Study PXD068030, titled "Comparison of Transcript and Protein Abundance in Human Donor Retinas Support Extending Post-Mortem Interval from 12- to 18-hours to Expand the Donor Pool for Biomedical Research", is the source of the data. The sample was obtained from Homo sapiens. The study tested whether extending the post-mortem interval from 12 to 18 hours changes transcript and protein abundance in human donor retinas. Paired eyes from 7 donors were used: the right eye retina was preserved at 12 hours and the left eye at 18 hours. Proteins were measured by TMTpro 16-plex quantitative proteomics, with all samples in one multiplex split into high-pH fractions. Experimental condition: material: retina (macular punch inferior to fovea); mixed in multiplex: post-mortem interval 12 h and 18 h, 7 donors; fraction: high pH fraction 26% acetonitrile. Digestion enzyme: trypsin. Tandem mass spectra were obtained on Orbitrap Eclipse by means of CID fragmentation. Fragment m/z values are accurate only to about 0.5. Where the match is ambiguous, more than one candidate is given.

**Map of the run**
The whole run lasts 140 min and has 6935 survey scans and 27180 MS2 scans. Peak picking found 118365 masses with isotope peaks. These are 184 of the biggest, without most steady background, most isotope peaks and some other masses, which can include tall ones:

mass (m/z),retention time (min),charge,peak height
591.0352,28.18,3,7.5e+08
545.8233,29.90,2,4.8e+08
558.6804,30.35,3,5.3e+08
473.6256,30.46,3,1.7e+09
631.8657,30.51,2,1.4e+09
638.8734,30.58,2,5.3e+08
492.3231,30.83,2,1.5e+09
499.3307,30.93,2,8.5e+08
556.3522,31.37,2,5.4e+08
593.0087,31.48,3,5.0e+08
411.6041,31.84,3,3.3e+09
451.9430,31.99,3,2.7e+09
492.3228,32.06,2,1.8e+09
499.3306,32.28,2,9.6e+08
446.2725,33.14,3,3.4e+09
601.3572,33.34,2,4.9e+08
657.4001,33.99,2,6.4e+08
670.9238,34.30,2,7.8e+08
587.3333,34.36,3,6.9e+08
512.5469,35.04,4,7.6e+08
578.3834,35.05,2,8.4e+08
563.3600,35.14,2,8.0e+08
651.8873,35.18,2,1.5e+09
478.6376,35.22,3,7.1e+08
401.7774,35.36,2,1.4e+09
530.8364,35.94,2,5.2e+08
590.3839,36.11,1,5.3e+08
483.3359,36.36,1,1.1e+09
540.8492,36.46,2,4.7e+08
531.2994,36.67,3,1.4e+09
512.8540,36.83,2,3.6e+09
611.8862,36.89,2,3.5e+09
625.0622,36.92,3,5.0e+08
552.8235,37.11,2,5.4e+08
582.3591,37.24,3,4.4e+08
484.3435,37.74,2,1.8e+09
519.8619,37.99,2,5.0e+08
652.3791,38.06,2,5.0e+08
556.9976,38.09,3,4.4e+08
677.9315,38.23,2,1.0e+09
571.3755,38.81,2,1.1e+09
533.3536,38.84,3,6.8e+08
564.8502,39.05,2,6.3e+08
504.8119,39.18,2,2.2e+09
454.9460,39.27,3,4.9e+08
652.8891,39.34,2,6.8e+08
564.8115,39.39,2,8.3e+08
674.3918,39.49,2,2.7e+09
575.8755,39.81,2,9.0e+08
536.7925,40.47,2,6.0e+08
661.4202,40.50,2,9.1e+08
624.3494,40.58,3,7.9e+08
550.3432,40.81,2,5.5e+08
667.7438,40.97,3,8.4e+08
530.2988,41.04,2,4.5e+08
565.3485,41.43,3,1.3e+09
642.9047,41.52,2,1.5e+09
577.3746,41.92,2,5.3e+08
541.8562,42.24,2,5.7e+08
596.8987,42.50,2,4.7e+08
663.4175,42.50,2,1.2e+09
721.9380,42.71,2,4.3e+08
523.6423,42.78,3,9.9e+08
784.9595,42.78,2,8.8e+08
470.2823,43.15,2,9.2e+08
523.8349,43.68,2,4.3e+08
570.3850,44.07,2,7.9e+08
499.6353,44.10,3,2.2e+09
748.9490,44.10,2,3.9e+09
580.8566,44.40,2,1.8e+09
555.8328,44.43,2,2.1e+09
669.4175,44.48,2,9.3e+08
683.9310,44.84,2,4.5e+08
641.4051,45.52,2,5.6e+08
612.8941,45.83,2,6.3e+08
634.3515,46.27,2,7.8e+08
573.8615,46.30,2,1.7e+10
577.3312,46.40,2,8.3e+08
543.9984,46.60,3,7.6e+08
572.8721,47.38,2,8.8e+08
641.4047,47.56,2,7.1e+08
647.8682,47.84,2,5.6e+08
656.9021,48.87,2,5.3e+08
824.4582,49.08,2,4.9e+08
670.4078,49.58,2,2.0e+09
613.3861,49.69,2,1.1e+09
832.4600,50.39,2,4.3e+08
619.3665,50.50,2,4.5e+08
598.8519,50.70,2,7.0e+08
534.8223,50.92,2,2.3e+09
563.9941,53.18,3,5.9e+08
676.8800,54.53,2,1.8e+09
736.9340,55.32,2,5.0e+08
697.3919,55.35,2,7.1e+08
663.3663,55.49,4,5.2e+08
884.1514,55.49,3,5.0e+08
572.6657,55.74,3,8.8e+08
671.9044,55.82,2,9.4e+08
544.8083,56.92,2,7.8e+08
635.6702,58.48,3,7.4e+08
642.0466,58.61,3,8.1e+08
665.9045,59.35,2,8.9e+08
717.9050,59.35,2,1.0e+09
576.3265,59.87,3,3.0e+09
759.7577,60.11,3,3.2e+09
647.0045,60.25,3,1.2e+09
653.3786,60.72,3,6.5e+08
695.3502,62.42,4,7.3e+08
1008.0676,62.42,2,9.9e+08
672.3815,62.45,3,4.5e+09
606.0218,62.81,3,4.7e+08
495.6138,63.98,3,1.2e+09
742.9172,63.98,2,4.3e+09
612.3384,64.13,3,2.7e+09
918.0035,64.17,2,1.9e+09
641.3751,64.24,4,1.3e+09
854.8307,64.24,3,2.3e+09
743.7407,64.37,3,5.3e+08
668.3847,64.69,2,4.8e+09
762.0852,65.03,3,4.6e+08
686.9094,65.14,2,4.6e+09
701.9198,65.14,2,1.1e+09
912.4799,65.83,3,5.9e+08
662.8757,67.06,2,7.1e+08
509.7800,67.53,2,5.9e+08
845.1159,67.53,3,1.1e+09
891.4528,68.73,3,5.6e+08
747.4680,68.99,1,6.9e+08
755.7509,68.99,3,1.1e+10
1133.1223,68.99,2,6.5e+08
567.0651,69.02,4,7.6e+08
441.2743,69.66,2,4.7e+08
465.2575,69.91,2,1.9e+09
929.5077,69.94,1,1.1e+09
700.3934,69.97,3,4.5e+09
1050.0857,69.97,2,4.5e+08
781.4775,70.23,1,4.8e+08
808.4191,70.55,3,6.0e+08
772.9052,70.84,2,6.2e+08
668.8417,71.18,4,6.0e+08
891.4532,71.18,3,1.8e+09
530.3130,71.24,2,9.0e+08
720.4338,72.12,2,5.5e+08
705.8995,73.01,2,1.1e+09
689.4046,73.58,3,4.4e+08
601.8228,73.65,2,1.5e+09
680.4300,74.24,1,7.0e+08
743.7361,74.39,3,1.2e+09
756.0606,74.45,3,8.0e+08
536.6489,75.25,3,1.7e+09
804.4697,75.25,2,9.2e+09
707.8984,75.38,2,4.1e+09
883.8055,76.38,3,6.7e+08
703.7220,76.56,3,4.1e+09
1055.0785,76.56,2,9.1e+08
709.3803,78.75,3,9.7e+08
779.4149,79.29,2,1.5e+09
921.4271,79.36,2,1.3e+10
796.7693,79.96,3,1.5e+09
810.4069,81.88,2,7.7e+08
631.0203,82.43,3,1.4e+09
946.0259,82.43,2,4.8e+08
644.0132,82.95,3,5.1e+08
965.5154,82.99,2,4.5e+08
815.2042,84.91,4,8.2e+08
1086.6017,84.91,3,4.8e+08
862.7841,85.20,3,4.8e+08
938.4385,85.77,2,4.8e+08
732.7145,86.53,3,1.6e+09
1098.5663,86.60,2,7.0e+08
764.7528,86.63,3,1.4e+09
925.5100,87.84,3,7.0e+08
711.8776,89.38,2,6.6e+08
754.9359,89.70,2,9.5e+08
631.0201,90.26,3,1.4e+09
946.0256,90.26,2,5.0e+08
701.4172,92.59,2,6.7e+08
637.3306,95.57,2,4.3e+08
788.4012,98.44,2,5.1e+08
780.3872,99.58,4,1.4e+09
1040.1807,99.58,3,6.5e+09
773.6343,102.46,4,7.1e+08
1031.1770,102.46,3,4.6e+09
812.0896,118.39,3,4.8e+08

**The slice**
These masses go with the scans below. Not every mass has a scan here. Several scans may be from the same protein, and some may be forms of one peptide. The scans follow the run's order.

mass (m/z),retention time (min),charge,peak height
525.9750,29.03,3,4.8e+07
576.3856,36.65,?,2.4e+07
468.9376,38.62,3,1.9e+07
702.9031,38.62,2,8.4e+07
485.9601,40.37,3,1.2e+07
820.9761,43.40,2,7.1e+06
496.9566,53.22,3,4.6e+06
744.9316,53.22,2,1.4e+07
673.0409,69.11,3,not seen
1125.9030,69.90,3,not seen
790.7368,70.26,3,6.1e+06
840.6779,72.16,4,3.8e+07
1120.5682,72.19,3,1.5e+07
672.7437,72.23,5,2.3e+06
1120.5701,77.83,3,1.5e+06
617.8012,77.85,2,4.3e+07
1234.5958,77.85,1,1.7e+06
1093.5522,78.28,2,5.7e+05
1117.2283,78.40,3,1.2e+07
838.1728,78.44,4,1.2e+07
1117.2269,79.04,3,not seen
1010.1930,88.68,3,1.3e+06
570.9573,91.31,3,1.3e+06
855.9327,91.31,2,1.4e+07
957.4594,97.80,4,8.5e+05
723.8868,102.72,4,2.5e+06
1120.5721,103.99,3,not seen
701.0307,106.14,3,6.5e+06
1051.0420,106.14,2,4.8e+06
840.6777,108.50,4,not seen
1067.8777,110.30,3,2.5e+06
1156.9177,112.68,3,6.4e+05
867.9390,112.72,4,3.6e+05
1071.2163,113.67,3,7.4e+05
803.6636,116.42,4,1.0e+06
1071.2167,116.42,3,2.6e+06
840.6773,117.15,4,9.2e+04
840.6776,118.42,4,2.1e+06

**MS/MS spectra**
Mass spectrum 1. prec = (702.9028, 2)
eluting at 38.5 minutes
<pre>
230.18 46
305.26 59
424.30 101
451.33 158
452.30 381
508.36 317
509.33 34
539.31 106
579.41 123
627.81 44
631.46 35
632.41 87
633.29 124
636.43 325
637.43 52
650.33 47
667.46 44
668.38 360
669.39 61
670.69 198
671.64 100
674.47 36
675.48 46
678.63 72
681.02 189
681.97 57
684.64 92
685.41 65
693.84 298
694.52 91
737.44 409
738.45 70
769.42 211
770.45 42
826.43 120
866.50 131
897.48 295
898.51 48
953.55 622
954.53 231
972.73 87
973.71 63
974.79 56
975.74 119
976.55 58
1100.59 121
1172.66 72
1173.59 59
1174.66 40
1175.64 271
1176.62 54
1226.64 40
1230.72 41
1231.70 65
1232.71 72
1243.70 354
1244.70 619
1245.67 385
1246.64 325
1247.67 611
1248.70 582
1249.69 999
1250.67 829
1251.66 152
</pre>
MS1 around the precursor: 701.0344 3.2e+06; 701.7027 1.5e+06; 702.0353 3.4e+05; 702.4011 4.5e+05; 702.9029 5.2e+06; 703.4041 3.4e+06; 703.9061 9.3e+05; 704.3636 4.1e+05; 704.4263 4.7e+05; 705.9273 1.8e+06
Identified fragments: 451.33 y1; 508.36 y2; 579.41 y3; 636.43 y4; 737.44 y5; 866.50 y6; 953.55 y7; 452.30 b1; 539.31 b2; 668.38 b3; 769.42 b4; 826.43 b5; 897.48 b6; 954.53 b7; 650.33 b3-18; 424.30 a1; 693.84 p-18^2+; 509.33 y2 iso1; 637.43 y4 iso1; 669.39 b3 iso1; 738.45 y5 iso1; 770.45 b4 iso1; 898.51 b6 iso1
Matches: {"[TMTpro]-FSETGAGK[TMTpro]": "99%"}

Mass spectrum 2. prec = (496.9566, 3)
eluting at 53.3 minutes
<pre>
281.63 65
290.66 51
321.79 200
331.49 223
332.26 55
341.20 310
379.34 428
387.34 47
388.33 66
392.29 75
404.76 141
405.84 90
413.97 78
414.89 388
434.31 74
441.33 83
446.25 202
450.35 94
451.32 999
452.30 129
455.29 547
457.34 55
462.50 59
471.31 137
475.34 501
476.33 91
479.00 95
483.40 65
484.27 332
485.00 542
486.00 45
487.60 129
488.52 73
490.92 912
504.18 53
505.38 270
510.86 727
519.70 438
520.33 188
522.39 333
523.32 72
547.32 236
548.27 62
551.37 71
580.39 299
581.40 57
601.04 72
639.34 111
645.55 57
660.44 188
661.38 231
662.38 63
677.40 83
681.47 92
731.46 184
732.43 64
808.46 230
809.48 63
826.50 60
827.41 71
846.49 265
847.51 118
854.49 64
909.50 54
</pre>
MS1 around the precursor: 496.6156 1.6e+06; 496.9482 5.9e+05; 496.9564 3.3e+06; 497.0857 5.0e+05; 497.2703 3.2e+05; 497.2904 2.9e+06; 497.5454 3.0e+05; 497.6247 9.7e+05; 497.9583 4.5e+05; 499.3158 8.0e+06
Identified fragments: 451.32 y1; 580.39 y2; 290.66 y2^2+; 681.47 y3; 341.20 y3^2+; 414.89 y4^2+; 547.32 b2; 661.38 b4; 331.49 b4^2+; 808.46 b5; 404.76 b5^2+; 909.50 b6; 455.29 b6^2+; 519.70 b7^2+; 446.25 b6-18^2+; 510.86 b7-18^2+; 490.92 p-18^3+; 452.30 y1 iso1; 548.27 b2 iso1; 581.40 y2 iso1; 662.38 b4 iso1; 809.48 b5 iso1
Matches: {"[TMTpro]-ELGGFTEK[TMTpro]": "99%"}

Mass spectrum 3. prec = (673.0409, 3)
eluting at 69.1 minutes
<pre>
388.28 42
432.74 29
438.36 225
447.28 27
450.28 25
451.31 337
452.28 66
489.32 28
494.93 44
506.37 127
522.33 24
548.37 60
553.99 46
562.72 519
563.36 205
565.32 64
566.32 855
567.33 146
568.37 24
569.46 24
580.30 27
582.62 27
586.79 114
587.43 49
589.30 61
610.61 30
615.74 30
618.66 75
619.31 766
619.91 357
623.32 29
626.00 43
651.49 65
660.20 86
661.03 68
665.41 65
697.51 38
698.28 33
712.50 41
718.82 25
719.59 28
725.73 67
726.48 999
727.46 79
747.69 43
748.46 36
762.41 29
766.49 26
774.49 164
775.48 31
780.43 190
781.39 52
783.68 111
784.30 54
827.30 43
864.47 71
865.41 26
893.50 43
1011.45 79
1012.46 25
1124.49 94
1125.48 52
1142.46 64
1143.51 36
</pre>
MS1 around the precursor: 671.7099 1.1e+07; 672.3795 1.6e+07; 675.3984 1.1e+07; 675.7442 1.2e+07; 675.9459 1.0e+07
Identified fragments: 451.31 y1; 566.32 y2; 665.41 y3; 780.43 y4; 893.50 y5; 864.47 b5; 1011.45 b6; 506.37 b6^2+; 1124.49 b7; 562.72 b7^2+; 619.31 b8^2+; 726.48 b10^2+; 783.68 b11^2+; 548.37 y2-18; 762.41 y4-18; 452.28 y1 iso1; 567.33 y2 iso1; 781.39 y4 iso1; 865.41 b5 iso1; 1012.46 b6 iso1; 1125.48 b7 iso1
Matches: {"[TMTpro]-TNTNEFLIDVDK[TMTpro]": "99%"}

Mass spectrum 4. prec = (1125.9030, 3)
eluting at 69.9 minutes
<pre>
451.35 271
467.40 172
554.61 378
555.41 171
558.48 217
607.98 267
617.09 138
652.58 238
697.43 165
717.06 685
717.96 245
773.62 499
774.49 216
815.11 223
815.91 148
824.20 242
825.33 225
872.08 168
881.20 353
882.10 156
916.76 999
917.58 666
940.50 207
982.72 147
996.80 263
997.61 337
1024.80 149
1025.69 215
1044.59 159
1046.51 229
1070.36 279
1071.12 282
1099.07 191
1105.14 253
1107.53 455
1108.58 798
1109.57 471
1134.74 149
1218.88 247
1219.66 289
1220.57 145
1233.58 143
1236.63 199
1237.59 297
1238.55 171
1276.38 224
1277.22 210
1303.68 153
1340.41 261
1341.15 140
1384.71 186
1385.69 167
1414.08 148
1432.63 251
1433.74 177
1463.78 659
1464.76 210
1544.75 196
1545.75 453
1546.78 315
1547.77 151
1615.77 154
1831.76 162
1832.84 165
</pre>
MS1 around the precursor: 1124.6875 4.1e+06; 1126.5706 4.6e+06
Identified fragments: 451.35 y1; 697.43 y3; 940.50 y5; 1108.58 y7; 1237.59 y8; 1384.71 y9; 1544.75 y10; 1615.77 y11; 467.40 b5^2+; 1046.51 b6; 617.09 b8^2+; 1303.68 b9; 652.58 b9^2+; 1432.63 b10; 717.06 b10^2+; 1545.75 b11; 773.62 b11^2+; 824.20 b12^2+; 881.20 b13^2+; 1831.76 b14; 916.76 b14^2+; 996.80 b15^2+; 1070.36 b16^2+; 1134.74 b17^2+; 1218.88 b19^2+; 1276.38 b20^2+; 1340.41 b21^2+; 1414.08 b22^2+; 1219.66 y8-18; 815.11 b12-18^2+; 872.08 b13-18^2+; 1109.57 y7 iso1; 1238.55 y8 iso1; 1385.69 y9 iso1; 1433.74 b10 iso1; 1546.78 b11 iso1; 1832.84 b14 iso1
Matches: {"[TMTpro]-AYHEQLSVAEITNAC[Carbamidomethyl]FEPAN[Deamidated]QM[Oxidation]VK[TMTpro]": "95%"}

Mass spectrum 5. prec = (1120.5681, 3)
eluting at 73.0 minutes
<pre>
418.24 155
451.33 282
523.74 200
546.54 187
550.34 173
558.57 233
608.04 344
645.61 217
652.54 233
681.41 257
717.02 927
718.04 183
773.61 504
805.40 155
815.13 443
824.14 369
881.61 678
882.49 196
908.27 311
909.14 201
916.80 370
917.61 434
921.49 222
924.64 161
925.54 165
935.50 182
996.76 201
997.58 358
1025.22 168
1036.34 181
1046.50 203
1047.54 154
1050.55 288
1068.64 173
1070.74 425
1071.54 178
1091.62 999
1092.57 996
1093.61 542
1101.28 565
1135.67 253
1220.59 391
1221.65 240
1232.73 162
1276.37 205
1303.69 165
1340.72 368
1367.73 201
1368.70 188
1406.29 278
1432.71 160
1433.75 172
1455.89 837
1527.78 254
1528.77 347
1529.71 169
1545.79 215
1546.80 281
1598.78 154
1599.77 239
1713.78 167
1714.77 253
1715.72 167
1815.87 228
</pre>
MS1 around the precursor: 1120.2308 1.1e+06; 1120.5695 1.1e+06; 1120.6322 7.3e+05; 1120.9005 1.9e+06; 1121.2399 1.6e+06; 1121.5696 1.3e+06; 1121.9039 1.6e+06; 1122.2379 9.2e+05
Compared with scan 4, the neutral mass is about 16.00 Da lighter. Shared peaks include that scan's b11, b11^2+, b12^2+, b13^2+, b14^2+, b16^2+, b20^2+ and y1. Shifted by that mass: scan 4's y3 to 681.41.
Identified fragments: 451.33 y1; 550.34 y2; 681.41 y3; 1091.62 y7; 546.54 y7^2+; 1220.59 y8; 1367.73 y9; 1527.78 y10; 1598.78 y11; 1713.78 y12; 908.27 y13^2+; 805.40 b4; 1046.50 b6; 523.74 b6^2+; 1232.73 b8; 1303.69 b9; 652.54 b9^2+; 1432.71 b10; 717.02 b10^2+; 1545.79 b11; 773.61 b11^2+; 824.14 b12^2+; 881.61 b13^2+; 916.80 b14^2+; 1070.74 b16^2+; 1276.37 b20^2+; 1528.77 b11-17; 815.13 b12-18^2+; 1815.87 b14-17; 1047.54 b6 iso1; 1221.65 y8 iso1; 1368.70 y9 iso1; 1433.75 b10 iso1; 1529.71 b11-17 iso1
Matches: {"[TMTpro]-AYHEQLSVAEITN[Deamidated]AC[Carbamidomethyl]FEPANQMVK[TMTpro]": "85%", "[TMTpro]-AYHEQLSVAEITNAC[Carbamidomethyl]FEPAN[Deamidated]QMVK[TMTpro]": "10%"}

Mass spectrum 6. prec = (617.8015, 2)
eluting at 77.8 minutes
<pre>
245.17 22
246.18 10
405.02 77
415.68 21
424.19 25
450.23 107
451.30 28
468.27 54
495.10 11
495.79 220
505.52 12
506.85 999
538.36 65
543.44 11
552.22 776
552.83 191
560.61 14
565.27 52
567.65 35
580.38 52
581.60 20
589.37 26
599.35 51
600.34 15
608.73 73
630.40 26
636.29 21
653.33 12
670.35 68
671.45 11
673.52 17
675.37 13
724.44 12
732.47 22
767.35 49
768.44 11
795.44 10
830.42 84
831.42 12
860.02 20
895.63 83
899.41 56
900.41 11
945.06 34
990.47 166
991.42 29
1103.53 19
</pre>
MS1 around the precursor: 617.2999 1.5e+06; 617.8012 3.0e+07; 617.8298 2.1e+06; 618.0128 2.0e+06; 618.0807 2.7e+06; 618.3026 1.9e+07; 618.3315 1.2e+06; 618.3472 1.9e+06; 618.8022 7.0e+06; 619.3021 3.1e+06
Identified fragments: 245.17 y2; 565.27 y4; 636.29 y5; 767.35 y6; 468.27 b1; 599.35 b2; 670.35 b3; 830.42 b4; 990.47 b5; 1103.53 b6; 608.73 p-18^2+; 600.34 b2 iso1; 671.45 b3 iso1; 768.44 y6 iso1; 831.42 b4 iso1; 991.42 b5 iso1
Matches: {"[TMTpro]-YMAC[Carbamidomethyl]C[Carbamidomethyl]LL": "99%"}

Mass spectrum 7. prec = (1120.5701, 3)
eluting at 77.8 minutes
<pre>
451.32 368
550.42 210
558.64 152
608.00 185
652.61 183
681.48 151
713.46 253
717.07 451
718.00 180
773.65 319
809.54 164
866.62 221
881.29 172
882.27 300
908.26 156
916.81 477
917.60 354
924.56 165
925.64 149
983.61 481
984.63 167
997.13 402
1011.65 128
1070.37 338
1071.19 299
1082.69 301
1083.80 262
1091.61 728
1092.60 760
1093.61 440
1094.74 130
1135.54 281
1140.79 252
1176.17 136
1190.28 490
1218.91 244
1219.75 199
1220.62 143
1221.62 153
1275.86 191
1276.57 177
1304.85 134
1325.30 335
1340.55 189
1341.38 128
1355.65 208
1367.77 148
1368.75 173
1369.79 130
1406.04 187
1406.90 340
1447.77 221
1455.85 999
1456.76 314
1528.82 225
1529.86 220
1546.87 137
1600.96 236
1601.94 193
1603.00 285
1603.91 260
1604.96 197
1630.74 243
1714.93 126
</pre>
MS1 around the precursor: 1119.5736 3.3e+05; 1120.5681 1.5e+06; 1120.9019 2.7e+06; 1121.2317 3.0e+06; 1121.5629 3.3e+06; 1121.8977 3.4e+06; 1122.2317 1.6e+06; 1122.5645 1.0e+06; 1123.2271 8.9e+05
Identified fragments: 451.32 y1; 550.42 y2; 681.48 y3; 809.54 y4; 1091.61 y7; 1367.77 y9; 652.61 b9^2+; 717.07 b10^2+; 773.65 b11^2+; 881.29 b13^2+; 916.81 b14^2+; 997.13 b15^2+; 1070.37 b16^2+; 1135.54 b17^2+; 1218.91 b19^2+; 1276.57 b20^2+; 1340.55 b21^2+; 1406.04 b22^2+; 1528.82 b11-17; 908.26 y13^2+ or b14-18^2+; 1529.86 b11-17 iso1
Matches: {"[TMTpro]-AYHEQLSVAEITN[Deamidated]AC[Carbamidomethyl]FEPANQMVK[TMTpro]": "35%", "[TMTpro]-AYHEQLSVAEITNAC[Carbamidomethyl]FEPAN[Deamidated]QMVK[TMTpro]": "25%", "[TMTpro]-AYHEQ[Deamidated]LSVAEITNAC[Carbamidomethyl]FEPANQMVK[TMTpro]": "15%"}

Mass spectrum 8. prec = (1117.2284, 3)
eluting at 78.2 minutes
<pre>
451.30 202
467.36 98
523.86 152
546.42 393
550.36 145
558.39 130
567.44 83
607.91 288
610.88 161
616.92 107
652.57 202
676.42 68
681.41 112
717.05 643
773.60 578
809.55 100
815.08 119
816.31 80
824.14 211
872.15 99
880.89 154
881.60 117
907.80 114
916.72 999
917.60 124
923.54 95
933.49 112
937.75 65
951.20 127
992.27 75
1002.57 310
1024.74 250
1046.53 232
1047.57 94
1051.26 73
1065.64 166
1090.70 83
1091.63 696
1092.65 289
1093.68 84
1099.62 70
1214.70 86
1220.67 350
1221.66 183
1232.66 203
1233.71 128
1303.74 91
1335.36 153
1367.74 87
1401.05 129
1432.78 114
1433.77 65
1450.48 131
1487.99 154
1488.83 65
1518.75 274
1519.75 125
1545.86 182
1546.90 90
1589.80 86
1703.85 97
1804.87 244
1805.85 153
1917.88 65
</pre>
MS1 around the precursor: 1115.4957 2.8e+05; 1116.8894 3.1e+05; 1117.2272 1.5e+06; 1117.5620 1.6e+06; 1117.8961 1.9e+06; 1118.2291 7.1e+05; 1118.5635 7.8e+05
Against scan 5, the neutral mass is about 10.02 Da lighter. The peaks in common include that scan's b14^2+, y1, y2, y3, y7, y7^2+, y8 and y9. Moved by the same mass, divided by the ion's charge: that scan's b16^2+ to 1065.64, y12 to 1703.85.
Identified fragments: 451.30 y1; 550.36 y2; 681.41 y3; 809.55 y4; 923.54 y5; 1091.63 y7; 546.42 y7^2+; 1220.67 y8; 610.88 y8^2+; 1367.74 y9; 1518.75 y10; 1589.80 y11; 1703.85 y12; 1804.87 y13; 1917.88 y14; 937.75 y22^3+; 1487.99 y23^2+; 676.42 b3; 933.49 b5; 467.36 b5^2+; 1046.53 b6; 523.86 b6^2+; 567.44 b7^2+; 1232.66 b8; 616.92 b8^2+; 1303.74 b9; 652.57 b9^2+; 1432.78 b10; 717.05 b10^2+; 1545.86 b11; 773.60 b11^2+; 824.14 b12^2+; 880.89 b13^2+; 916.72 b14^2+; 1065.64 b16^2+; 1335.36 b21^2+; 1401.05 b22^2+; 1450.48 b23^2+; 1051.26 y16-17^2+; 1214.70 b8-18; 815.08 b12-18^2+; 872.15 b13-18^2+; 1047.57 b6 iso1; 1092.65 y7 iso1; 1221.66 y8 iso1; 1233.71 b8 iso1; 1433.77 b10 iso1; 1519.75 y10 iso1; 1546.90 b11 iso1; 1805.85 y13 iso1
Matches: {"[TMTpro]-AYHEQLSVAEITNAC[Trioxidation]FEPANQMVK[TMTpro]": "90%"}

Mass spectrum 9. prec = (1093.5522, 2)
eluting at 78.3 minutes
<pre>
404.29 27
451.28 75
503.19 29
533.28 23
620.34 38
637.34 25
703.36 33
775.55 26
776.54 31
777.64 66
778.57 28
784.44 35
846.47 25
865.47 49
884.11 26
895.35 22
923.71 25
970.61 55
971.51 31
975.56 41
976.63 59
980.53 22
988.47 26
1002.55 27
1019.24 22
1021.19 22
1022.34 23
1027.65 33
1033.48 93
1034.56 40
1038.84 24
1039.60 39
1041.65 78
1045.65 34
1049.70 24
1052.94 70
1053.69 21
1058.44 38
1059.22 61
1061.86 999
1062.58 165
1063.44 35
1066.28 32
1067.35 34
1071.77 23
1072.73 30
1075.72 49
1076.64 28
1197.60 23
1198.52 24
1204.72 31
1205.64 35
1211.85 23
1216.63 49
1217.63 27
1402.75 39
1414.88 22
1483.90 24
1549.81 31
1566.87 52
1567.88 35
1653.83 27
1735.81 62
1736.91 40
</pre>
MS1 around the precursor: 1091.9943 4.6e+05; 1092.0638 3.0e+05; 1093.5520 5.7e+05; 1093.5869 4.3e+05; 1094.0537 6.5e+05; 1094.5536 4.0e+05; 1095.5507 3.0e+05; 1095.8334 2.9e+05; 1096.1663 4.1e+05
Identified fragments: 503.19 y4; 703.36 y6; 988.47 y9; 1204.72 y11; 776.54 y14^2+; 895.35 b5; 1198.52 b8; 1483.90 b11; 970.61 y9-18
Matches: {"[TMTpro]-AVC[Carbamidomethyl]M[Oxidation]LSN[Deamidated]TTAIAEAWAR": "30%"}

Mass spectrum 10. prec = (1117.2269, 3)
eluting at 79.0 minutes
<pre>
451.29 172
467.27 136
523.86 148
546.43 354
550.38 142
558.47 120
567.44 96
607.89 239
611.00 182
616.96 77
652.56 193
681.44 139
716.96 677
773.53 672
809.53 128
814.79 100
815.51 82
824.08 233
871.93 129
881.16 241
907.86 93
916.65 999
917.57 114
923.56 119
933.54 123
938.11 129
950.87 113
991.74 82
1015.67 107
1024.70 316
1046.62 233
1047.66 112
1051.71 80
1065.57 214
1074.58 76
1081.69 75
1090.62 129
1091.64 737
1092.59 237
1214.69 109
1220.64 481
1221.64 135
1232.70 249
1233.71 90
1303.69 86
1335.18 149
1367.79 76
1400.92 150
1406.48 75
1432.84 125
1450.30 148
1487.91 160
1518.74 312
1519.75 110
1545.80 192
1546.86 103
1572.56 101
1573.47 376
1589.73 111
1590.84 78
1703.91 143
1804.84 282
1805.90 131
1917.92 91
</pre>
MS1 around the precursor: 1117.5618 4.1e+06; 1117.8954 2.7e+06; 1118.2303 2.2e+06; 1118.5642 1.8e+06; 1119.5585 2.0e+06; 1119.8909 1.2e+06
Same precursor as scan 8. Recurring here: that scan's y9, y10, y11, y12, y13, y14, y22^3+ and y23^2+.
Identified fragments: 451.29 y1; 550.38 y2; 681.44 y3; 809.53 y4; 923.56 y5; 1091.64 y7; 546.43 y7^2+; 1220.64 y8; 611.00 y8^2+; 1367.79 y9; 1518.74 y10; 1589.73 y11; 1703.91 y12; 1804.84 y13; 1917.92 y14; 1406.48 y22^2+; 938.11 y22^3+; 1487.91 y23^2+; 933.54 b5; 467.27 b5^2+; 1046.62 b6; 523.86 b6^2+; 567.44 b7^2+; 1232.70 b8; 616.96 b8^2+; 1303.69 b9; 652.56 b9^2+; 1432.84 b10; 716.96 b10^2+; 1545.80 b11; 773.53 b11^2+; 824.08 b12^2+; 881.16 b13^2+; 916.65 b14^2+; 1065.57 b16^2+; 1335.18 b21^2+; 1400.92 b22^2+; 1450.30 b23^2+; 1074.58 y7-17; 1214.69 b8-18; 871.93 b13-18^2+; 1047.66 b6 iso1; 1092.59 y7 iso1; 1221.64 y8 iso1; 1233.71 b8 iso1; 1519.75 y10 iso1; 1546.86 b11 iso1; 1590.84 y11 iso1; 1805.90 y13 iso1
Matches: {"[TMTpro]-AYHEQLSVAEITNAC[Trioxidation]FEPANQMVK[TMTpro]": "90%"}

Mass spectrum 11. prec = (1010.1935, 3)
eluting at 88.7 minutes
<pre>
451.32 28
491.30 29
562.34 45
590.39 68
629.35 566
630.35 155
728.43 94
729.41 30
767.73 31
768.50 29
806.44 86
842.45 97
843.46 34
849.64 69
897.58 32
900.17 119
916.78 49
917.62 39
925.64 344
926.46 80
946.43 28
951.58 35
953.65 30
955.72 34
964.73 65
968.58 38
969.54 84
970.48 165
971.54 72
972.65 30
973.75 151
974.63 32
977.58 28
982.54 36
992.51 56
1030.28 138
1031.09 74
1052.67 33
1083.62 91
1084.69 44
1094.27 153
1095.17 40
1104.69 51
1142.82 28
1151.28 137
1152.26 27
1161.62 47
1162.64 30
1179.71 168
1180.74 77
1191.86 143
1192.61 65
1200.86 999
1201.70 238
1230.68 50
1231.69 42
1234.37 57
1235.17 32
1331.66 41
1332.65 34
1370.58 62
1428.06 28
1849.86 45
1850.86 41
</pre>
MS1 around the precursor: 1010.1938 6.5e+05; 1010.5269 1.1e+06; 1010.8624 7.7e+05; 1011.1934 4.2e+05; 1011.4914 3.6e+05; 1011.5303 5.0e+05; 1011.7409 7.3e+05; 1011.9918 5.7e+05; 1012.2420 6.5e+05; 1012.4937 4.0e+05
Identified fragments: 629.35 y5; 728.43 y6; 842.45 y7; 970.48 y8; 1083.62 y9; 1230.68 y10; 1331.66 y11; 1849.86 y15; 925.64 y15^2+; 1234.37 y20^2+; 562.34 b2; 969.54 b5; 1179.71 b7; 590.39 b7^2+; 849.64 b11^2+; 900.17 b12^2+; 973.75 b13^2+; 1030.28 b14^2+; 1094.27 b15^2+; 1151.28 b16^2+; 1200.86 b17^2+; 951.58 b5-18; 1161.62 b7-18; 1191.86 b17-18^2+; 630.35 y5 iso1; 729.41 y6 iso1; 843.46 y7 iso1; 971.54 y8 iso1; 1084.69 y9 iso1; 1180.74 b7 iso1; 1231.69 y10 iso1; 1332.65 y11 iso1; 1850.86 y15 iso1
Matches: {"EK[TMTpro]PYFPIPEEYTFIQNVPLEDR": "99%"}

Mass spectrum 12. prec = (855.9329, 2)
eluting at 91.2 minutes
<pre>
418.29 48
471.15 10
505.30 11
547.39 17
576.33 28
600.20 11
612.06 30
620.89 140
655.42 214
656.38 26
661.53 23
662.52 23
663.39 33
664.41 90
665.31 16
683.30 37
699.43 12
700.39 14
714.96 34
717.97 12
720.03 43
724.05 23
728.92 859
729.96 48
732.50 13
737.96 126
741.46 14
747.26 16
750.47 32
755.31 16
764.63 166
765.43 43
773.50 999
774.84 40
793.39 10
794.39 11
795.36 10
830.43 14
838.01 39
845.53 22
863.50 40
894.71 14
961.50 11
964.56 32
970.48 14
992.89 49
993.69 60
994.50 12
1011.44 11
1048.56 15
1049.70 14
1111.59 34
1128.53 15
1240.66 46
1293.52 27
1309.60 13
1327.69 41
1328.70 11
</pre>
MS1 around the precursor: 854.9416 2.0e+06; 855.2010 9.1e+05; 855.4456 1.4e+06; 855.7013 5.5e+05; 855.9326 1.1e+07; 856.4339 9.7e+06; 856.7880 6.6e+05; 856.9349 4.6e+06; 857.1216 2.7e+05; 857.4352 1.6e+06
Identified fragments: 1293.52 y12; 418.29 b1; 576.33 b3; 663.39 b4; 750.47 b5; 863.50 b6; 964.56 b7; 1111.59 b8; 1240.66 b9; 1327.69 b10; 845.53 b6-18; 1328.70 b10 iso1
Matches: {"[TMTpro]-LSASSLTM[Oxidation]ESFAF": "99%"}

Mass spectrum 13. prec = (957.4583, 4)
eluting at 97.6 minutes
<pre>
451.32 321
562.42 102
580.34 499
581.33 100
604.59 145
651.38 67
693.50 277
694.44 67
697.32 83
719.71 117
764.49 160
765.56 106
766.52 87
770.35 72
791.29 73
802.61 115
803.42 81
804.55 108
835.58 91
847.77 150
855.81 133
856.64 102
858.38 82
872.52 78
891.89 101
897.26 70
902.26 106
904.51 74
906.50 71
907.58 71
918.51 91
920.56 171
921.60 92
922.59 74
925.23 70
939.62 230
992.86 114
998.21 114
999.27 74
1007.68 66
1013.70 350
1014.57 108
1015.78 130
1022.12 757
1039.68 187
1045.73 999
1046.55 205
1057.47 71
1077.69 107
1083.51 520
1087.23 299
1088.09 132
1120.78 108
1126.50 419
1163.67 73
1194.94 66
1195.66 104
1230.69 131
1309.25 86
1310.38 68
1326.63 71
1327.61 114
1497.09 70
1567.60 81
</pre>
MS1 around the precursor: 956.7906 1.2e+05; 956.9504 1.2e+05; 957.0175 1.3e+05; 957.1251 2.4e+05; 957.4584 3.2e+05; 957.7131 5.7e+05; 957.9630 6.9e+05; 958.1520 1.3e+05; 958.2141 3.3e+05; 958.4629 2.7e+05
Identified fragments: 451.32 y1; 580.34 y2; 693.50 y3; 764.49 y4; 835.58 y5; 604.59 b7^2+; 697.32 b9^2+; 791.29 b11^2+; 920.56 b13^2+; 1013.70 b15^2+; 1087.23 b16^2+; 1194.94 b18^2+; 1230.69 b19^2+; 1309.25 b20^2+; 1497.09 b23^2+; 998.21 b23^3+; 1022.12 b24^3+; 1045.73 b25^3+; 1083.51 b26^3+; 1126.50 b27^3+; 562.42 y2-18; 1567.60 b25^2+ or y11; 581.33 y2 iso1; 694.44 y3 iso1
Matches: {"[TMTpro]-AFVHWYVGEGMEEGEFSEAR[Deamidated]EDMAALEK[TMTpro]": "85%"}

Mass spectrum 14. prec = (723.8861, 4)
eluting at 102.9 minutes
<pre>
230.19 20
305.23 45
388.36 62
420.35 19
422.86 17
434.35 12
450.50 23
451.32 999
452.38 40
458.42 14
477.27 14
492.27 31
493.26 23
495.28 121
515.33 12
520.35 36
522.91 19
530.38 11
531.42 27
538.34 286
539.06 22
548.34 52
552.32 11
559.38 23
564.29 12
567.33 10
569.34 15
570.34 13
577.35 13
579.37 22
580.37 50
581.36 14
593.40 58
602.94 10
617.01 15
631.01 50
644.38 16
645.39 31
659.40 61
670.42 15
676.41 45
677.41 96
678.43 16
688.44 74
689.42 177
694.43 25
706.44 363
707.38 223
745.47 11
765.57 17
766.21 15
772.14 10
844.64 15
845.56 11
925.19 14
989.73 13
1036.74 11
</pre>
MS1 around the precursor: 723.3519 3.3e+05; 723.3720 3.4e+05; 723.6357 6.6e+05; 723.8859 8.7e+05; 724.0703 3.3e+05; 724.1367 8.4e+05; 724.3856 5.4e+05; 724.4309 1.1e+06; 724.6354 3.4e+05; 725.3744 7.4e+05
Identified fragments: 451.32 y1; 579.37 y2; 676.41 b9^2+; 452.38 y1 iso1
Matches: {"[TMTpro]-TLPEVAEC[Carbamidomethyl]FDEITYVELQK[TMTpro]": "80%"}

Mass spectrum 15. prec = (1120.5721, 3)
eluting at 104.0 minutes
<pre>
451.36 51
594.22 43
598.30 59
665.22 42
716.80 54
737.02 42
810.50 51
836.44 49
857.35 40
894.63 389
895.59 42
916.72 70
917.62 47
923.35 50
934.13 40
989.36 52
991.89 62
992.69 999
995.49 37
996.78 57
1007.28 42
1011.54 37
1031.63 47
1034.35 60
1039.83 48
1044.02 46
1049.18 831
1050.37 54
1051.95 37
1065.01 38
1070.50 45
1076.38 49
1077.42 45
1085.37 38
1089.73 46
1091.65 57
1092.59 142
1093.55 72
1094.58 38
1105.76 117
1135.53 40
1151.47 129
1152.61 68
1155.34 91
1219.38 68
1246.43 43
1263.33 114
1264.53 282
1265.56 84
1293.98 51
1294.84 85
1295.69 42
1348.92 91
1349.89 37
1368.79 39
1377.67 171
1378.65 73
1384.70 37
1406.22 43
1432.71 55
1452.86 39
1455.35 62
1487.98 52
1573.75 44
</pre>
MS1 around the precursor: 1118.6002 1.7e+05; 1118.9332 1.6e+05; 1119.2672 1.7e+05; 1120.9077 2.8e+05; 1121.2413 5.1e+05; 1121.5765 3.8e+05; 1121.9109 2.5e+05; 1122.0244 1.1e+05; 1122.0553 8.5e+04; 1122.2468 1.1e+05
Identified fragments: 451.36 y1; 810.50 y4; 995.49 y6; 1092.59 y7; 1368.79 y9; 857.35 y12^2+; 1432.71 b10; 916.72 b14^2+; 1455.35 b23^2+; 1093.55 y7 iso1
Matches: {"[TMTpro]-AYHEQLSVAEITNAC[Carbamidomethyl]FEPANQ[Deamidated]MVK[TMTpro]": "35%", "[TMTpro]-AYHEQLSVAEITNAC[Carbamidomethyl]FEPAN[Deamidated]QMVK[TMTpro]": "15%", "[TMTpro]-AYHEQLSVAEITN[Deamidated]AC[Carbamidomethyl]FEPANQMVK[TMTpro]": "5%"}

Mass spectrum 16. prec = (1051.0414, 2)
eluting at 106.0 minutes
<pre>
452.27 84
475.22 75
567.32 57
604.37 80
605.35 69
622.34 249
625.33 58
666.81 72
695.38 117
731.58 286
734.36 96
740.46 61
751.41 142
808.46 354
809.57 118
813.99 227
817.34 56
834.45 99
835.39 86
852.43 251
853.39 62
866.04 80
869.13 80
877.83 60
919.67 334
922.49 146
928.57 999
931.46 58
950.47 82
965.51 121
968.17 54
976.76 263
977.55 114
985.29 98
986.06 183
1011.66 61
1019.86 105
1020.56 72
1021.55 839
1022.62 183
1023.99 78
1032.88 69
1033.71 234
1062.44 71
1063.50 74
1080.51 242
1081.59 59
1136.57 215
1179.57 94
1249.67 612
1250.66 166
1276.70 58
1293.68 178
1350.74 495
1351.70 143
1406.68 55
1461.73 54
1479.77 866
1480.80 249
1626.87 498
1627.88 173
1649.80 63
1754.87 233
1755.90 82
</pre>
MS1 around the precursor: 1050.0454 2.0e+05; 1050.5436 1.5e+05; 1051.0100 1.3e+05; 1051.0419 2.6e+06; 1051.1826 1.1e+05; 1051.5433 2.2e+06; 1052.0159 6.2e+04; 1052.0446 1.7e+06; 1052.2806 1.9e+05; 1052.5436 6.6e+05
Identified fragments: 475.22 y4; 622.34 y5; 751.41 y6; 852.43 y7; 965.51 y8; 1080.51 y9; 1179.57 y10; 1293.68 y11; 1406.68 y12; 1649.80 y15; 452.27 b1; 567.32 b2; 695.38 b4; 808.46 b5; 922.49 b6; 1021.55 b7; 1136.57 b8; 1249.67 b9; 1350.74 b10; 1479.77 b11; 1626.87 b12; 1754.87 b13; 604.37 y5-18; 734.36 y6-17; 834.45 y7-18; 1062.44 y9-18; 1063.50 y9-17; 1276.70 y11-17; 1461.73 b11-18; 809.57 b5 iso1; 853.39 y7 iso1; 1022.62 b7 iso1; 1081.59 y9 iso1; 1250.66 b9 iso1; 1351.70 b10 iso1; 1480.80 b11 iso1; 1627.88 b12 iso1; 1755.90 b13 iso1
Matches: {"[TMTpro]-FDGALNVDLTEFQTNL": "99%"}

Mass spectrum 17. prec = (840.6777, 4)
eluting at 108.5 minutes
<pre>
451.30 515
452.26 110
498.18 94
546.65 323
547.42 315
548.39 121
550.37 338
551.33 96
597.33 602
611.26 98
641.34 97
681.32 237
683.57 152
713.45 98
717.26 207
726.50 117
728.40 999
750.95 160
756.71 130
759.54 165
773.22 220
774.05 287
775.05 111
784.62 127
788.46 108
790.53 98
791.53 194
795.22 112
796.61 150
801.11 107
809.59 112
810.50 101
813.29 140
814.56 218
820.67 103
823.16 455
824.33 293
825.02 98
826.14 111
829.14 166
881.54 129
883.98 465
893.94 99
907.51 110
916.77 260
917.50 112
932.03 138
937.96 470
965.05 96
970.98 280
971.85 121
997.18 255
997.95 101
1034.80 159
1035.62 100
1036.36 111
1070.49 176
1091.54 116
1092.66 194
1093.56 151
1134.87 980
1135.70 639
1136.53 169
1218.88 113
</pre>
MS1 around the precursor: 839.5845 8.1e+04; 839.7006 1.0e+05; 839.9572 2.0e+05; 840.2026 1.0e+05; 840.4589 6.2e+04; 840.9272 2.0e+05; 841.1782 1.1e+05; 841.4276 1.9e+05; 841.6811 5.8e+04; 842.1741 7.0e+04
Identified fragments: 451.30 y1; 550.37 y2; 681.32 y3; 809.59 y4; 1091.54 y7; 546.65 y7^2+; 881.54 b13^2+; 997.18 b15^2+; 1070.49 b16^2+; 1134.87 b17^2+; 452.26 y1 iso1; 551.33 y2 iso1
Matches: {"[TMTpro]-AYHEQLSVAEITN[Deamidated]AC[Carbamidomethyl]FEPANQMVK[TMTpro]": "45%", "[TMTpro]-AYHEQ[Deamidated]LSVAEITNAC[Carbamidomethyl]FEPANQMVK[TMTpro]": "35%"}

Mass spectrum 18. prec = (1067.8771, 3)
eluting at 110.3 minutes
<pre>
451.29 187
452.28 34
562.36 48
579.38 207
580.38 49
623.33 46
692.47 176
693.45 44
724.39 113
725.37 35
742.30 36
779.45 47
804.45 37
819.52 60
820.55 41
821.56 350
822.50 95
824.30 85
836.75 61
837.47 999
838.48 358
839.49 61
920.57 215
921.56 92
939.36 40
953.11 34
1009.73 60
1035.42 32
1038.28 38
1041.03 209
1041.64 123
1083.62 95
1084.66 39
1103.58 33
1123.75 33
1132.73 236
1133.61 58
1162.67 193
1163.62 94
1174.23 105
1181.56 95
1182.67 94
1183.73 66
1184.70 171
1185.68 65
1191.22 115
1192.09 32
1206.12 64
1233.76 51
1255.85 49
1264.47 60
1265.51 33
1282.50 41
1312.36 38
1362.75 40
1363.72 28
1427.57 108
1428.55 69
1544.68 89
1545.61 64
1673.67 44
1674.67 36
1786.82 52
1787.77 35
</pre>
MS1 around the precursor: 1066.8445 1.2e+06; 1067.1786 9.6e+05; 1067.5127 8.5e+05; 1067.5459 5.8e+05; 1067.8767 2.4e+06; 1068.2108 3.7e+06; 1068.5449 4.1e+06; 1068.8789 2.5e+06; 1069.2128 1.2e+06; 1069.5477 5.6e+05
Identified fragments: 451.29 y1; 579.38 y2; 692.47 y3; 821.56 y4; 920.57 y5; 1083.62 y6; 1184.70 y7; 623.33 b3; 724.39 b4; 837.47 b5; 1162.67 b8; 1233.76 b9; 1362.75 b10; 953.11 b14^2+; 1191.22 b18^2+; 1312.36 b20^2+; 562.36 y2-17; 804.45 y4-17; 1174.23 y17-18^2+; 819.52 b5-18; 1132.73 b17-18^2+; 452.28 y1 iso1; 580.38 y2 iso1; 693.45 y3 iso1; 725.37 b4 iso1; 820.55 b5-18 iso1; 822.50 y4 iso1; 838.48 b5 iso1; 921.56 y5 iso1; 1084.66 y6 iso1; 1163.62 b8 iso1; 1185.68 y7 iso1
Matches: {"[TMTpro]-GNFTLPEVAEC[Trioxidation]FDEITYVELQK[TMTpro]": "85%"}

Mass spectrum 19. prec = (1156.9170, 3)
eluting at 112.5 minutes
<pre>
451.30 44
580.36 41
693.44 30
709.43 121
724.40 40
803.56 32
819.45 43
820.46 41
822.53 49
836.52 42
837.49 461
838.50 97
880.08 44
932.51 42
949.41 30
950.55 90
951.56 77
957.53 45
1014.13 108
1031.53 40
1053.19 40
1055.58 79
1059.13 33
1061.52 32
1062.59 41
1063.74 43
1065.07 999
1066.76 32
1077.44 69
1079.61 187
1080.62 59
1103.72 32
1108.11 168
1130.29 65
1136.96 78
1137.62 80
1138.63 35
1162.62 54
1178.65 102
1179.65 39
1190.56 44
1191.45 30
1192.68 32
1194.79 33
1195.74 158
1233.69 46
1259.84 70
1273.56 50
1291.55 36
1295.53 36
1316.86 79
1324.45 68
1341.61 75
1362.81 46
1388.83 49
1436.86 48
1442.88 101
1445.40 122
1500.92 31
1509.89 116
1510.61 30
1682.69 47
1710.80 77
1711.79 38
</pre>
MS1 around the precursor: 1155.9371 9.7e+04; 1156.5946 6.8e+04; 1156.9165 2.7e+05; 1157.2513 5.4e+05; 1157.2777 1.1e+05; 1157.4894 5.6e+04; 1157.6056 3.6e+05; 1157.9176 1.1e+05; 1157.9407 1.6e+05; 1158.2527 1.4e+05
Compared with scan 18, the neutral mass is about 267.12 Da heavier. The peaks in common include that scan's b4, b8, b9 and b10.
Identified fragments: 709.43 y3; 950.55 y5; 1079.61 y6; 1178.65 y7; 1442.88 y9; 724.40 b4; 1162.62 b8; 1233.69 b9; 1362.81 b10; 957.53 b14^2+; 1014.13 b15^2+; 1195.74 b18^2+; 932.51 y5-18; 1061.52 y6-18; 1062.59 y6-17; 1055.58 b16-18^2+; 837.49 y4 or b5; 1080.62 y6 iso1; 1179.65 y7 iso1
Matches: {"[TMTpro]-GNFTLPEVAEC[Carbamidomethyl]FDEITYVELQK[TMTpro]EE": "90%", "[TMTpro]-GNFTLPEVAEC[Carbamidomethyl]FDEITYVEQLK[TMTpro]EE": "10%"}

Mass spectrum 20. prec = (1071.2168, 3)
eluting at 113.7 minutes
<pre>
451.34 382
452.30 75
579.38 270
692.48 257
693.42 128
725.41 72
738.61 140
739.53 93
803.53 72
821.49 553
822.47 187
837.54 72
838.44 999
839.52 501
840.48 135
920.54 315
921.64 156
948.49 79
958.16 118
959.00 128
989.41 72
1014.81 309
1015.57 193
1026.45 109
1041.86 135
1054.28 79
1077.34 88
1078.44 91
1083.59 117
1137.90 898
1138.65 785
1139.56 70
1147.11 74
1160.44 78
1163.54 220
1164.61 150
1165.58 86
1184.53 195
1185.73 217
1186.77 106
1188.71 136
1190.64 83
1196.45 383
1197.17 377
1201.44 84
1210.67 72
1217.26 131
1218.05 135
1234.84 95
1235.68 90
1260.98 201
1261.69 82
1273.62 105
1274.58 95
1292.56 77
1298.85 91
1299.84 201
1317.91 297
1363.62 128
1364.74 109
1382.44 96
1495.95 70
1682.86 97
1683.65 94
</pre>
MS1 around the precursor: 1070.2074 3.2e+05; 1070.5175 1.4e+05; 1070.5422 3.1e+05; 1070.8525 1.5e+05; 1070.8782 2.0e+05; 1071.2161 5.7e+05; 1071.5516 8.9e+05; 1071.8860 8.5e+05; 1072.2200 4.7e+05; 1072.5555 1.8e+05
Compared with scan 18, the neutral mass is about 10.02 Da heavier. The peaks in common include scan 18's y1, y2, y3, y4, y5, y6 and y7. Shifted by that mass, divided by the ion's charge: scan 18's b14^2+ to 958.16, b18^2+ to 1196.45.
Identified fragments: 451.34 y1; 579.38 y2; 692.48 y3; 821.49 y4; 920.54 y5; 1083.59 y6; 1184.53 y7; 989.41 y13^2+; 725.41 b4; 838.44 b5; 1163.54 b8; 1363.62 b10; 958.16 b14^2+; 1014.81 b15^2+; 1196.45 b18^2+; 1260.98 b19^2+; 803.53 y4-18; 452.30 y1 iso1; 693.42 y3 iso1; 822.47 y4 iso1; 839.52 b5 iso1; 921.64 y5 iso1; 1164.61 b8 iso1; 1364.74 b10 iso1
Matches: {"[TMTpro]-GN[Deamidated]FTLPEVAEC[Carbamidomethyl]FDEITYVELQK[TMTpro]": "90%"}

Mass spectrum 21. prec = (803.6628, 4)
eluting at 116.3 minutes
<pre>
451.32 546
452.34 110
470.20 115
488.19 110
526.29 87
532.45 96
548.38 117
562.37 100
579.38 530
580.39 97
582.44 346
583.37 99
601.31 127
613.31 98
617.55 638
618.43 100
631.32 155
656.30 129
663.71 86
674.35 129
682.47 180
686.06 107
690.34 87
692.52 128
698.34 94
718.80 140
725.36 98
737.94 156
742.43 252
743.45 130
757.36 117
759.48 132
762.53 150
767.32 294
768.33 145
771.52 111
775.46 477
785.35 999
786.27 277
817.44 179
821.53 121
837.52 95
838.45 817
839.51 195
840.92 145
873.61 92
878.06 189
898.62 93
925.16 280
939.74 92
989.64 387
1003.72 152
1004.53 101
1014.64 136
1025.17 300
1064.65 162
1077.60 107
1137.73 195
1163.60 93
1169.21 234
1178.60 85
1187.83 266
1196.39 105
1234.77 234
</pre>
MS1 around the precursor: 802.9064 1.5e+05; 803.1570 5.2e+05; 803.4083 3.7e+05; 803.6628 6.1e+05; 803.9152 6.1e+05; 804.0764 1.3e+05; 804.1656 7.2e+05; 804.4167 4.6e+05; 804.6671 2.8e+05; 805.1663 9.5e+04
Same neutral mass as scan 20, at another charge, but 3 min later. Recurring here: that scan's b5, b8, b15^2+, y1, y2, y3, y4 and y13^2+.
Identified fragments: 451.32 y1; 579.38 y2; 692.52 y3; 821.53 y4; 925.16 y12^2+; 989.64 y13^2+; 1025.17 y14^2+; 1187.83 y17^2+; 725.36 b4; 838.45 b5; 1064.65 b7; 1163.60 b8; 582.44 b8^2+; 1234.77 b9; 762.53 b11^2+; 1014.64 b15^2+; 562.37 y2-17; 1137.73 b17-18^2+; 452.34 y1 iso1; 580.39 y2 iso1; 839.51 b5 iso1
Matches: {"[TMTpro]-GN[Deamidated]FTLPEVAEC[Carbamidomethyl]FDEITYVELQK[TMTpro]": "90%"}

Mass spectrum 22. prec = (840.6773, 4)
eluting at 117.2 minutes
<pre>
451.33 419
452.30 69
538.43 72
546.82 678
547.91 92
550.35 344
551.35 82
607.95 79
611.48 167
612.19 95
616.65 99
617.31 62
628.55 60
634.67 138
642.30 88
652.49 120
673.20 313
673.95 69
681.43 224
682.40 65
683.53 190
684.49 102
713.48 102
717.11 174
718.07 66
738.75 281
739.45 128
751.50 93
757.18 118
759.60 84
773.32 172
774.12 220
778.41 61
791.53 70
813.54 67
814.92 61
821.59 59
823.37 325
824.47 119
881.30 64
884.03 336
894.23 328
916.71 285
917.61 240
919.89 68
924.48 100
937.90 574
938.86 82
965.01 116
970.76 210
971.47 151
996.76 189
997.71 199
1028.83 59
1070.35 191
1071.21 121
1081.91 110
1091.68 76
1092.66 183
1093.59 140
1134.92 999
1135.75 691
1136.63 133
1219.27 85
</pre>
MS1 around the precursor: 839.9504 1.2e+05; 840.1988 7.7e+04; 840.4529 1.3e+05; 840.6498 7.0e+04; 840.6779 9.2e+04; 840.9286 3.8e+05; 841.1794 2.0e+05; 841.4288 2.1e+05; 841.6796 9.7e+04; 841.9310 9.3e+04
Same neutral mass as scan 5, in a different charge state, but 44 min later. A modification may sit on another residue here, which would move the fragments between the two sites. Shared peaks include that scan's b11^2+, b13^2+, b14^2+, b16^2+, y1, y2, y3 and y7^2+.
Identified fragments: 451.33 y1; 550.35 y2; 681.43 y3; 924.48 y5; 1092.66 y7; 546.82 y7^2+; 611.48 y8^2+; 652.49 b9^2+; 717.11 b10^2+; 773.32 b11^2+; 881.30 b13^2+; 916.71 b14^2+; 996.76 b15^2+; 1070.35 b16^2+; 1134.92 b17^2+; 791.53 y4-18; 814.92 b12-18^2+; 452.30 y1 iso1; 551.35 y2 iso1; 682.40 y3 iso1; 1093.59 y7 iso1
Matches: {"[TMTpro]-AYHEQLSVAEITNAC[Carbamidomethyl]FEPAN[Deamidated]QMVK[TMTpro]": "70%", "[TMTpro]-AYHEQLSVAEITN[Deamidated]AC[Carbamidomethyl]FEPANQMVK[TMTpro]": "10%", "[TMTpro]-AYHEQLSVAEITNAC[Carbamidomethyl]FEPANQ[Deamidated]MVK[TMTpro]": "10%"}

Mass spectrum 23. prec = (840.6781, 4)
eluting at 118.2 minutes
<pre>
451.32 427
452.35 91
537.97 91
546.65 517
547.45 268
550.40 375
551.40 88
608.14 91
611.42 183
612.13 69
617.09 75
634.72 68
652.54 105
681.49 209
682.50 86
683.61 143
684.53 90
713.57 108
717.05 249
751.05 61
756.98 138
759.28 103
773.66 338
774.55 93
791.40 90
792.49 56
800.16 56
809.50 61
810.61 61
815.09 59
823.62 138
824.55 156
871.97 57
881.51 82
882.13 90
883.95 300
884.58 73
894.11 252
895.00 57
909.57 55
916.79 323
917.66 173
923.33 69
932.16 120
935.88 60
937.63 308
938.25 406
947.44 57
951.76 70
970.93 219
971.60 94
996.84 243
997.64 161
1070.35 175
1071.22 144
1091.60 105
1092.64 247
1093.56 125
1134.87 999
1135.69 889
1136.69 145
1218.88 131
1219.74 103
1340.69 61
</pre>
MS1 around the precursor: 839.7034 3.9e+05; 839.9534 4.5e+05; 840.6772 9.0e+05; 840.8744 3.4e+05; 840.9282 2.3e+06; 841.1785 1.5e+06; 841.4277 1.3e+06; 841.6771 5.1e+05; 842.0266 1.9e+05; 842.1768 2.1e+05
The same neutral mass as scan 5, in a different charge state, but 45 min later. Recurring here: scan 5's b11^2+, b13^2+, b14^2+, y1, y2, y3, y7 and y7^2+.
Identified fragments: 451.32 y1; 550.40 y2; 681.49 y3; 809.50 y4; 1091.60 y7; 546.65 y7^2+; 800.16 y11^2+; 617.09 b8^2+; 652.54 b9^2+; 717.05 b10^2+; 773.66 b11^2+; 881.51 b13^2+; 916.79 b14^2+; 1134.87 b17^2+; 791.40 y4-18; 815.09 b12-18^2+; 452.35 y1 iso1; 551.40 y2 iso1; 682.50 y3 iso1
Matches: {"[TMTpro]-AYHEQLSVAEITN[Deamidated]AC[Carbamidomethyl]FEPANQMVK[TMTpro]": "85%", "[TMTpro]-AYHEQLSVAEITNAC[Carbamidomethyl]FEPAN[Deamidated]QMVK[TMTpro]": "5%"}

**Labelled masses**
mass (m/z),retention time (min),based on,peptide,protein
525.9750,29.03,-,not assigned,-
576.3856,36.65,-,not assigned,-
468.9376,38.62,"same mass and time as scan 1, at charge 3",[TMTpro]-FSETGAGK[TMTpro],TUBA1A (or a close relative)
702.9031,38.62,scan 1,[TMTpro]-FSETGAGK[TMTpro],TUBA1A (or a close relative)
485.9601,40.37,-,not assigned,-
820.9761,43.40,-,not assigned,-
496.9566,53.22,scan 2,[TMTpro]-ELGGFTEK[TMTpro],TSPO
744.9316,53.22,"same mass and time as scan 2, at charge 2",[TMTpro]-ELGGFTEK[TMTpro],TSPO
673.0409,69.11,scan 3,[TMTpro]-TNTNEFLIDVDK[TMTpro],F3
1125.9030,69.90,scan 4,[TMTpro]-AYHEQLSVAEITNAC[Carbamidomethyl]FEPAN[Deamidated]QM[Oxidation]VK[TMTpro],TUBA1A (or a close relative)
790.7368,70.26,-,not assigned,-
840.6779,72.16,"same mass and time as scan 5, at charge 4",[TMTpro]-AYHEQLSVAEITN[Deamidated]AC[Carbamidomethyl]FEPANQMVK[TMTpro] (site uncertain),TUBA1A (or a close relative)
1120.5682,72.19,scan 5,[TMTpro]-AYHEQLSVAEITN[Deamidated]AC[Carbamidomethyl]FEPANQMVK[TMTpro] (site uncertain),TUBA1A (or a close relative)
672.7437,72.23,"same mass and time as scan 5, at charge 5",[TMTpro]-AYHEQLSVAEITN[Deamidated]AC[Carbamidomethyl]FEPANQMVK[TMTpro] (site uncertain),TUBA1A (or a close relative)
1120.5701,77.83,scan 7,[TMTpro]-AYHEQLSVAEITN[Deamidated]AC[Carbamidomethyl]FEPANQMVK[TMTpro] (only a guess),"TUBA1A (or a close relative), if the peptide is right"
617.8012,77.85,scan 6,[TMTpro]-YMAC[Carbamidomethyl]C[Carbamidomethyl]LL,TUBA1A (or a close relative)
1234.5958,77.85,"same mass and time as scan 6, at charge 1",[TMTpro]-YMAC[Carbamidomethyl]C[Carbamidomethyl]LL,TUBA1A (or a close relative)
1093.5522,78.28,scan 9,[TMTpro]-AVC[Carbamidomethyl]M[Oxidation]LSN[Deamidated]TTAIAEAWAR (only a guess),"TUBA1A (or a close relative), if the peptide is right"
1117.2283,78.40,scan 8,[TMTpro]-AYHEQLSVAEITNAC[Trioxidation]FEPANQMVK[TMTpro],TUBA1A (or a close relative)
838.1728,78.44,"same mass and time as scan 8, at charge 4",[TMTpro]-AYHEQLSVAEITNAC[Trioxidation]FEPANQMVK[TMTpro],TUBA1A (or a close relative)
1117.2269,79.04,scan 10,[TMTpro]-AYHEQLSVAEITNAC[Trioxidation]FEPANQMVK[TMTpro],TUBA1A (or a close relative)
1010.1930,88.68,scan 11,EK[TMTpro]PYFPIPEEYTFIQNVPLEDR,HNRNPU
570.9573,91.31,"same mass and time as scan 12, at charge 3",[TMTpro]-LSASSLTM[Oxidation]ESFAF,HNRNPU
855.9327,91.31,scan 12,[TMTpro]-LSASSLTM[Oxidation]ESFAF,HNRNPU
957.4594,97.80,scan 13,[TMTpro]-AFVHWYVGEGMEEGEFSEAR[Deamidated]EDMAALEK[TMTpro],TUBA1A (or a close relative)
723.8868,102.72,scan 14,[TMTpro]-TLPEVAEC[Carbamidomethyl]FDEITYVELQK[TMTpro] (uncertain),"HNRNPU, if the peptide is right"
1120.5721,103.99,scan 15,[TMTpro]-AYHEQLSVAEITNAC[Carbamidomethyl]FEPANQ[Deamidated]MVK[TMTpro] (only a guess),"TUBA1A (or a close relative), if the peptide is right"
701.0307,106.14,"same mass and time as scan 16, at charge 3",[TMTpro]-FDGALNVDLTEFQTNL,TUBA1A (or a close relative)
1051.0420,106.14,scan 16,[TMTpro]-FDGALNVDLTEFQTNL,TUBA1A (or a close relative)
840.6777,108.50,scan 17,[TMTpro]-AYHEQLSVAEITN[Deamidated]AC[Carbamidomethyl]FEPANQMVK[TMTpro] (only a guess),"TUBA1A (or a close relative), if the peptide is right"
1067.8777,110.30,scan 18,[TMTpro]-GNFTLPEVAEC[Trioxidation]FDEITYVELQK[TMTpro],HNRNPU
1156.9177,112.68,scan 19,[TMTpro]-GNFTLPEVAEC[Carbamidomethyl]FDEITYVELQK[TMTpro]EE,HNRNPU
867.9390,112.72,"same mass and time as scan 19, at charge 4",[TMTpro]-GNFTLPEVAEC[Carbamidomethyl]FDEITYVELQK[TMTpro]EE,HNRNPU
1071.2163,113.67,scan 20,[TMTpro]-GN[Deamidated]FTLPEVAEC[Carbamidomethyl]FDEITYVELQK[TMTpro],HNRNPU
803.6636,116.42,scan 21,[TMTpro]-GN[Deamidated]FTLPEVAEC[Carbamidomethyl]FDEITYVELQK[TMTpro],HNRNPU
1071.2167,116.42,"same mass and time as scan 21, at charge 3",[TMTpro]-GN[Deamidated]FTLPEVAEC[Carbamidomethyl]FDEITYVELQK[TMTpro],HNRNPU
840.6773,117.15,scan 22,[TMTpro]-AYHEQLSVAEITNAC[Carbamidomethyl]FEPAN[Deamidated]QMVK[TMTpro] (site uncertain),TUBA1A (or a close relative)
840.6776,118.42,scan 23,[TMTpro]-AYHEQLSVAEITN[Deamidated]AC[Carbamidomethyl]FEPANQMVK[TMTpro] (site uncertain),TUBA1A (or a close relative)

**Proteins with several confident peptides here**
- Scans 1, 4, 5, 6, 8, 10, 13, 16, 22 and 23: 5 peptides of Tubulin alpha-1A chain (TUBA1A, Q71U36). These scans cover residues 53-60, 244-259, 281-304, 312-318 and 403-430 of its 451 residues. Each could also come from a close relative. Scans 7, 9, 15 and 17 may belong here too.
- Scans 11, 12, 18, 19, 20 and 21: 4 peptides of Heterogeneous nuclear ribonucleoprotein U (HNRNPU, Q00839). These scans cover residues 306-318, 463-484 and 638-661 of its 825 residues. Scan 14 may belong here too.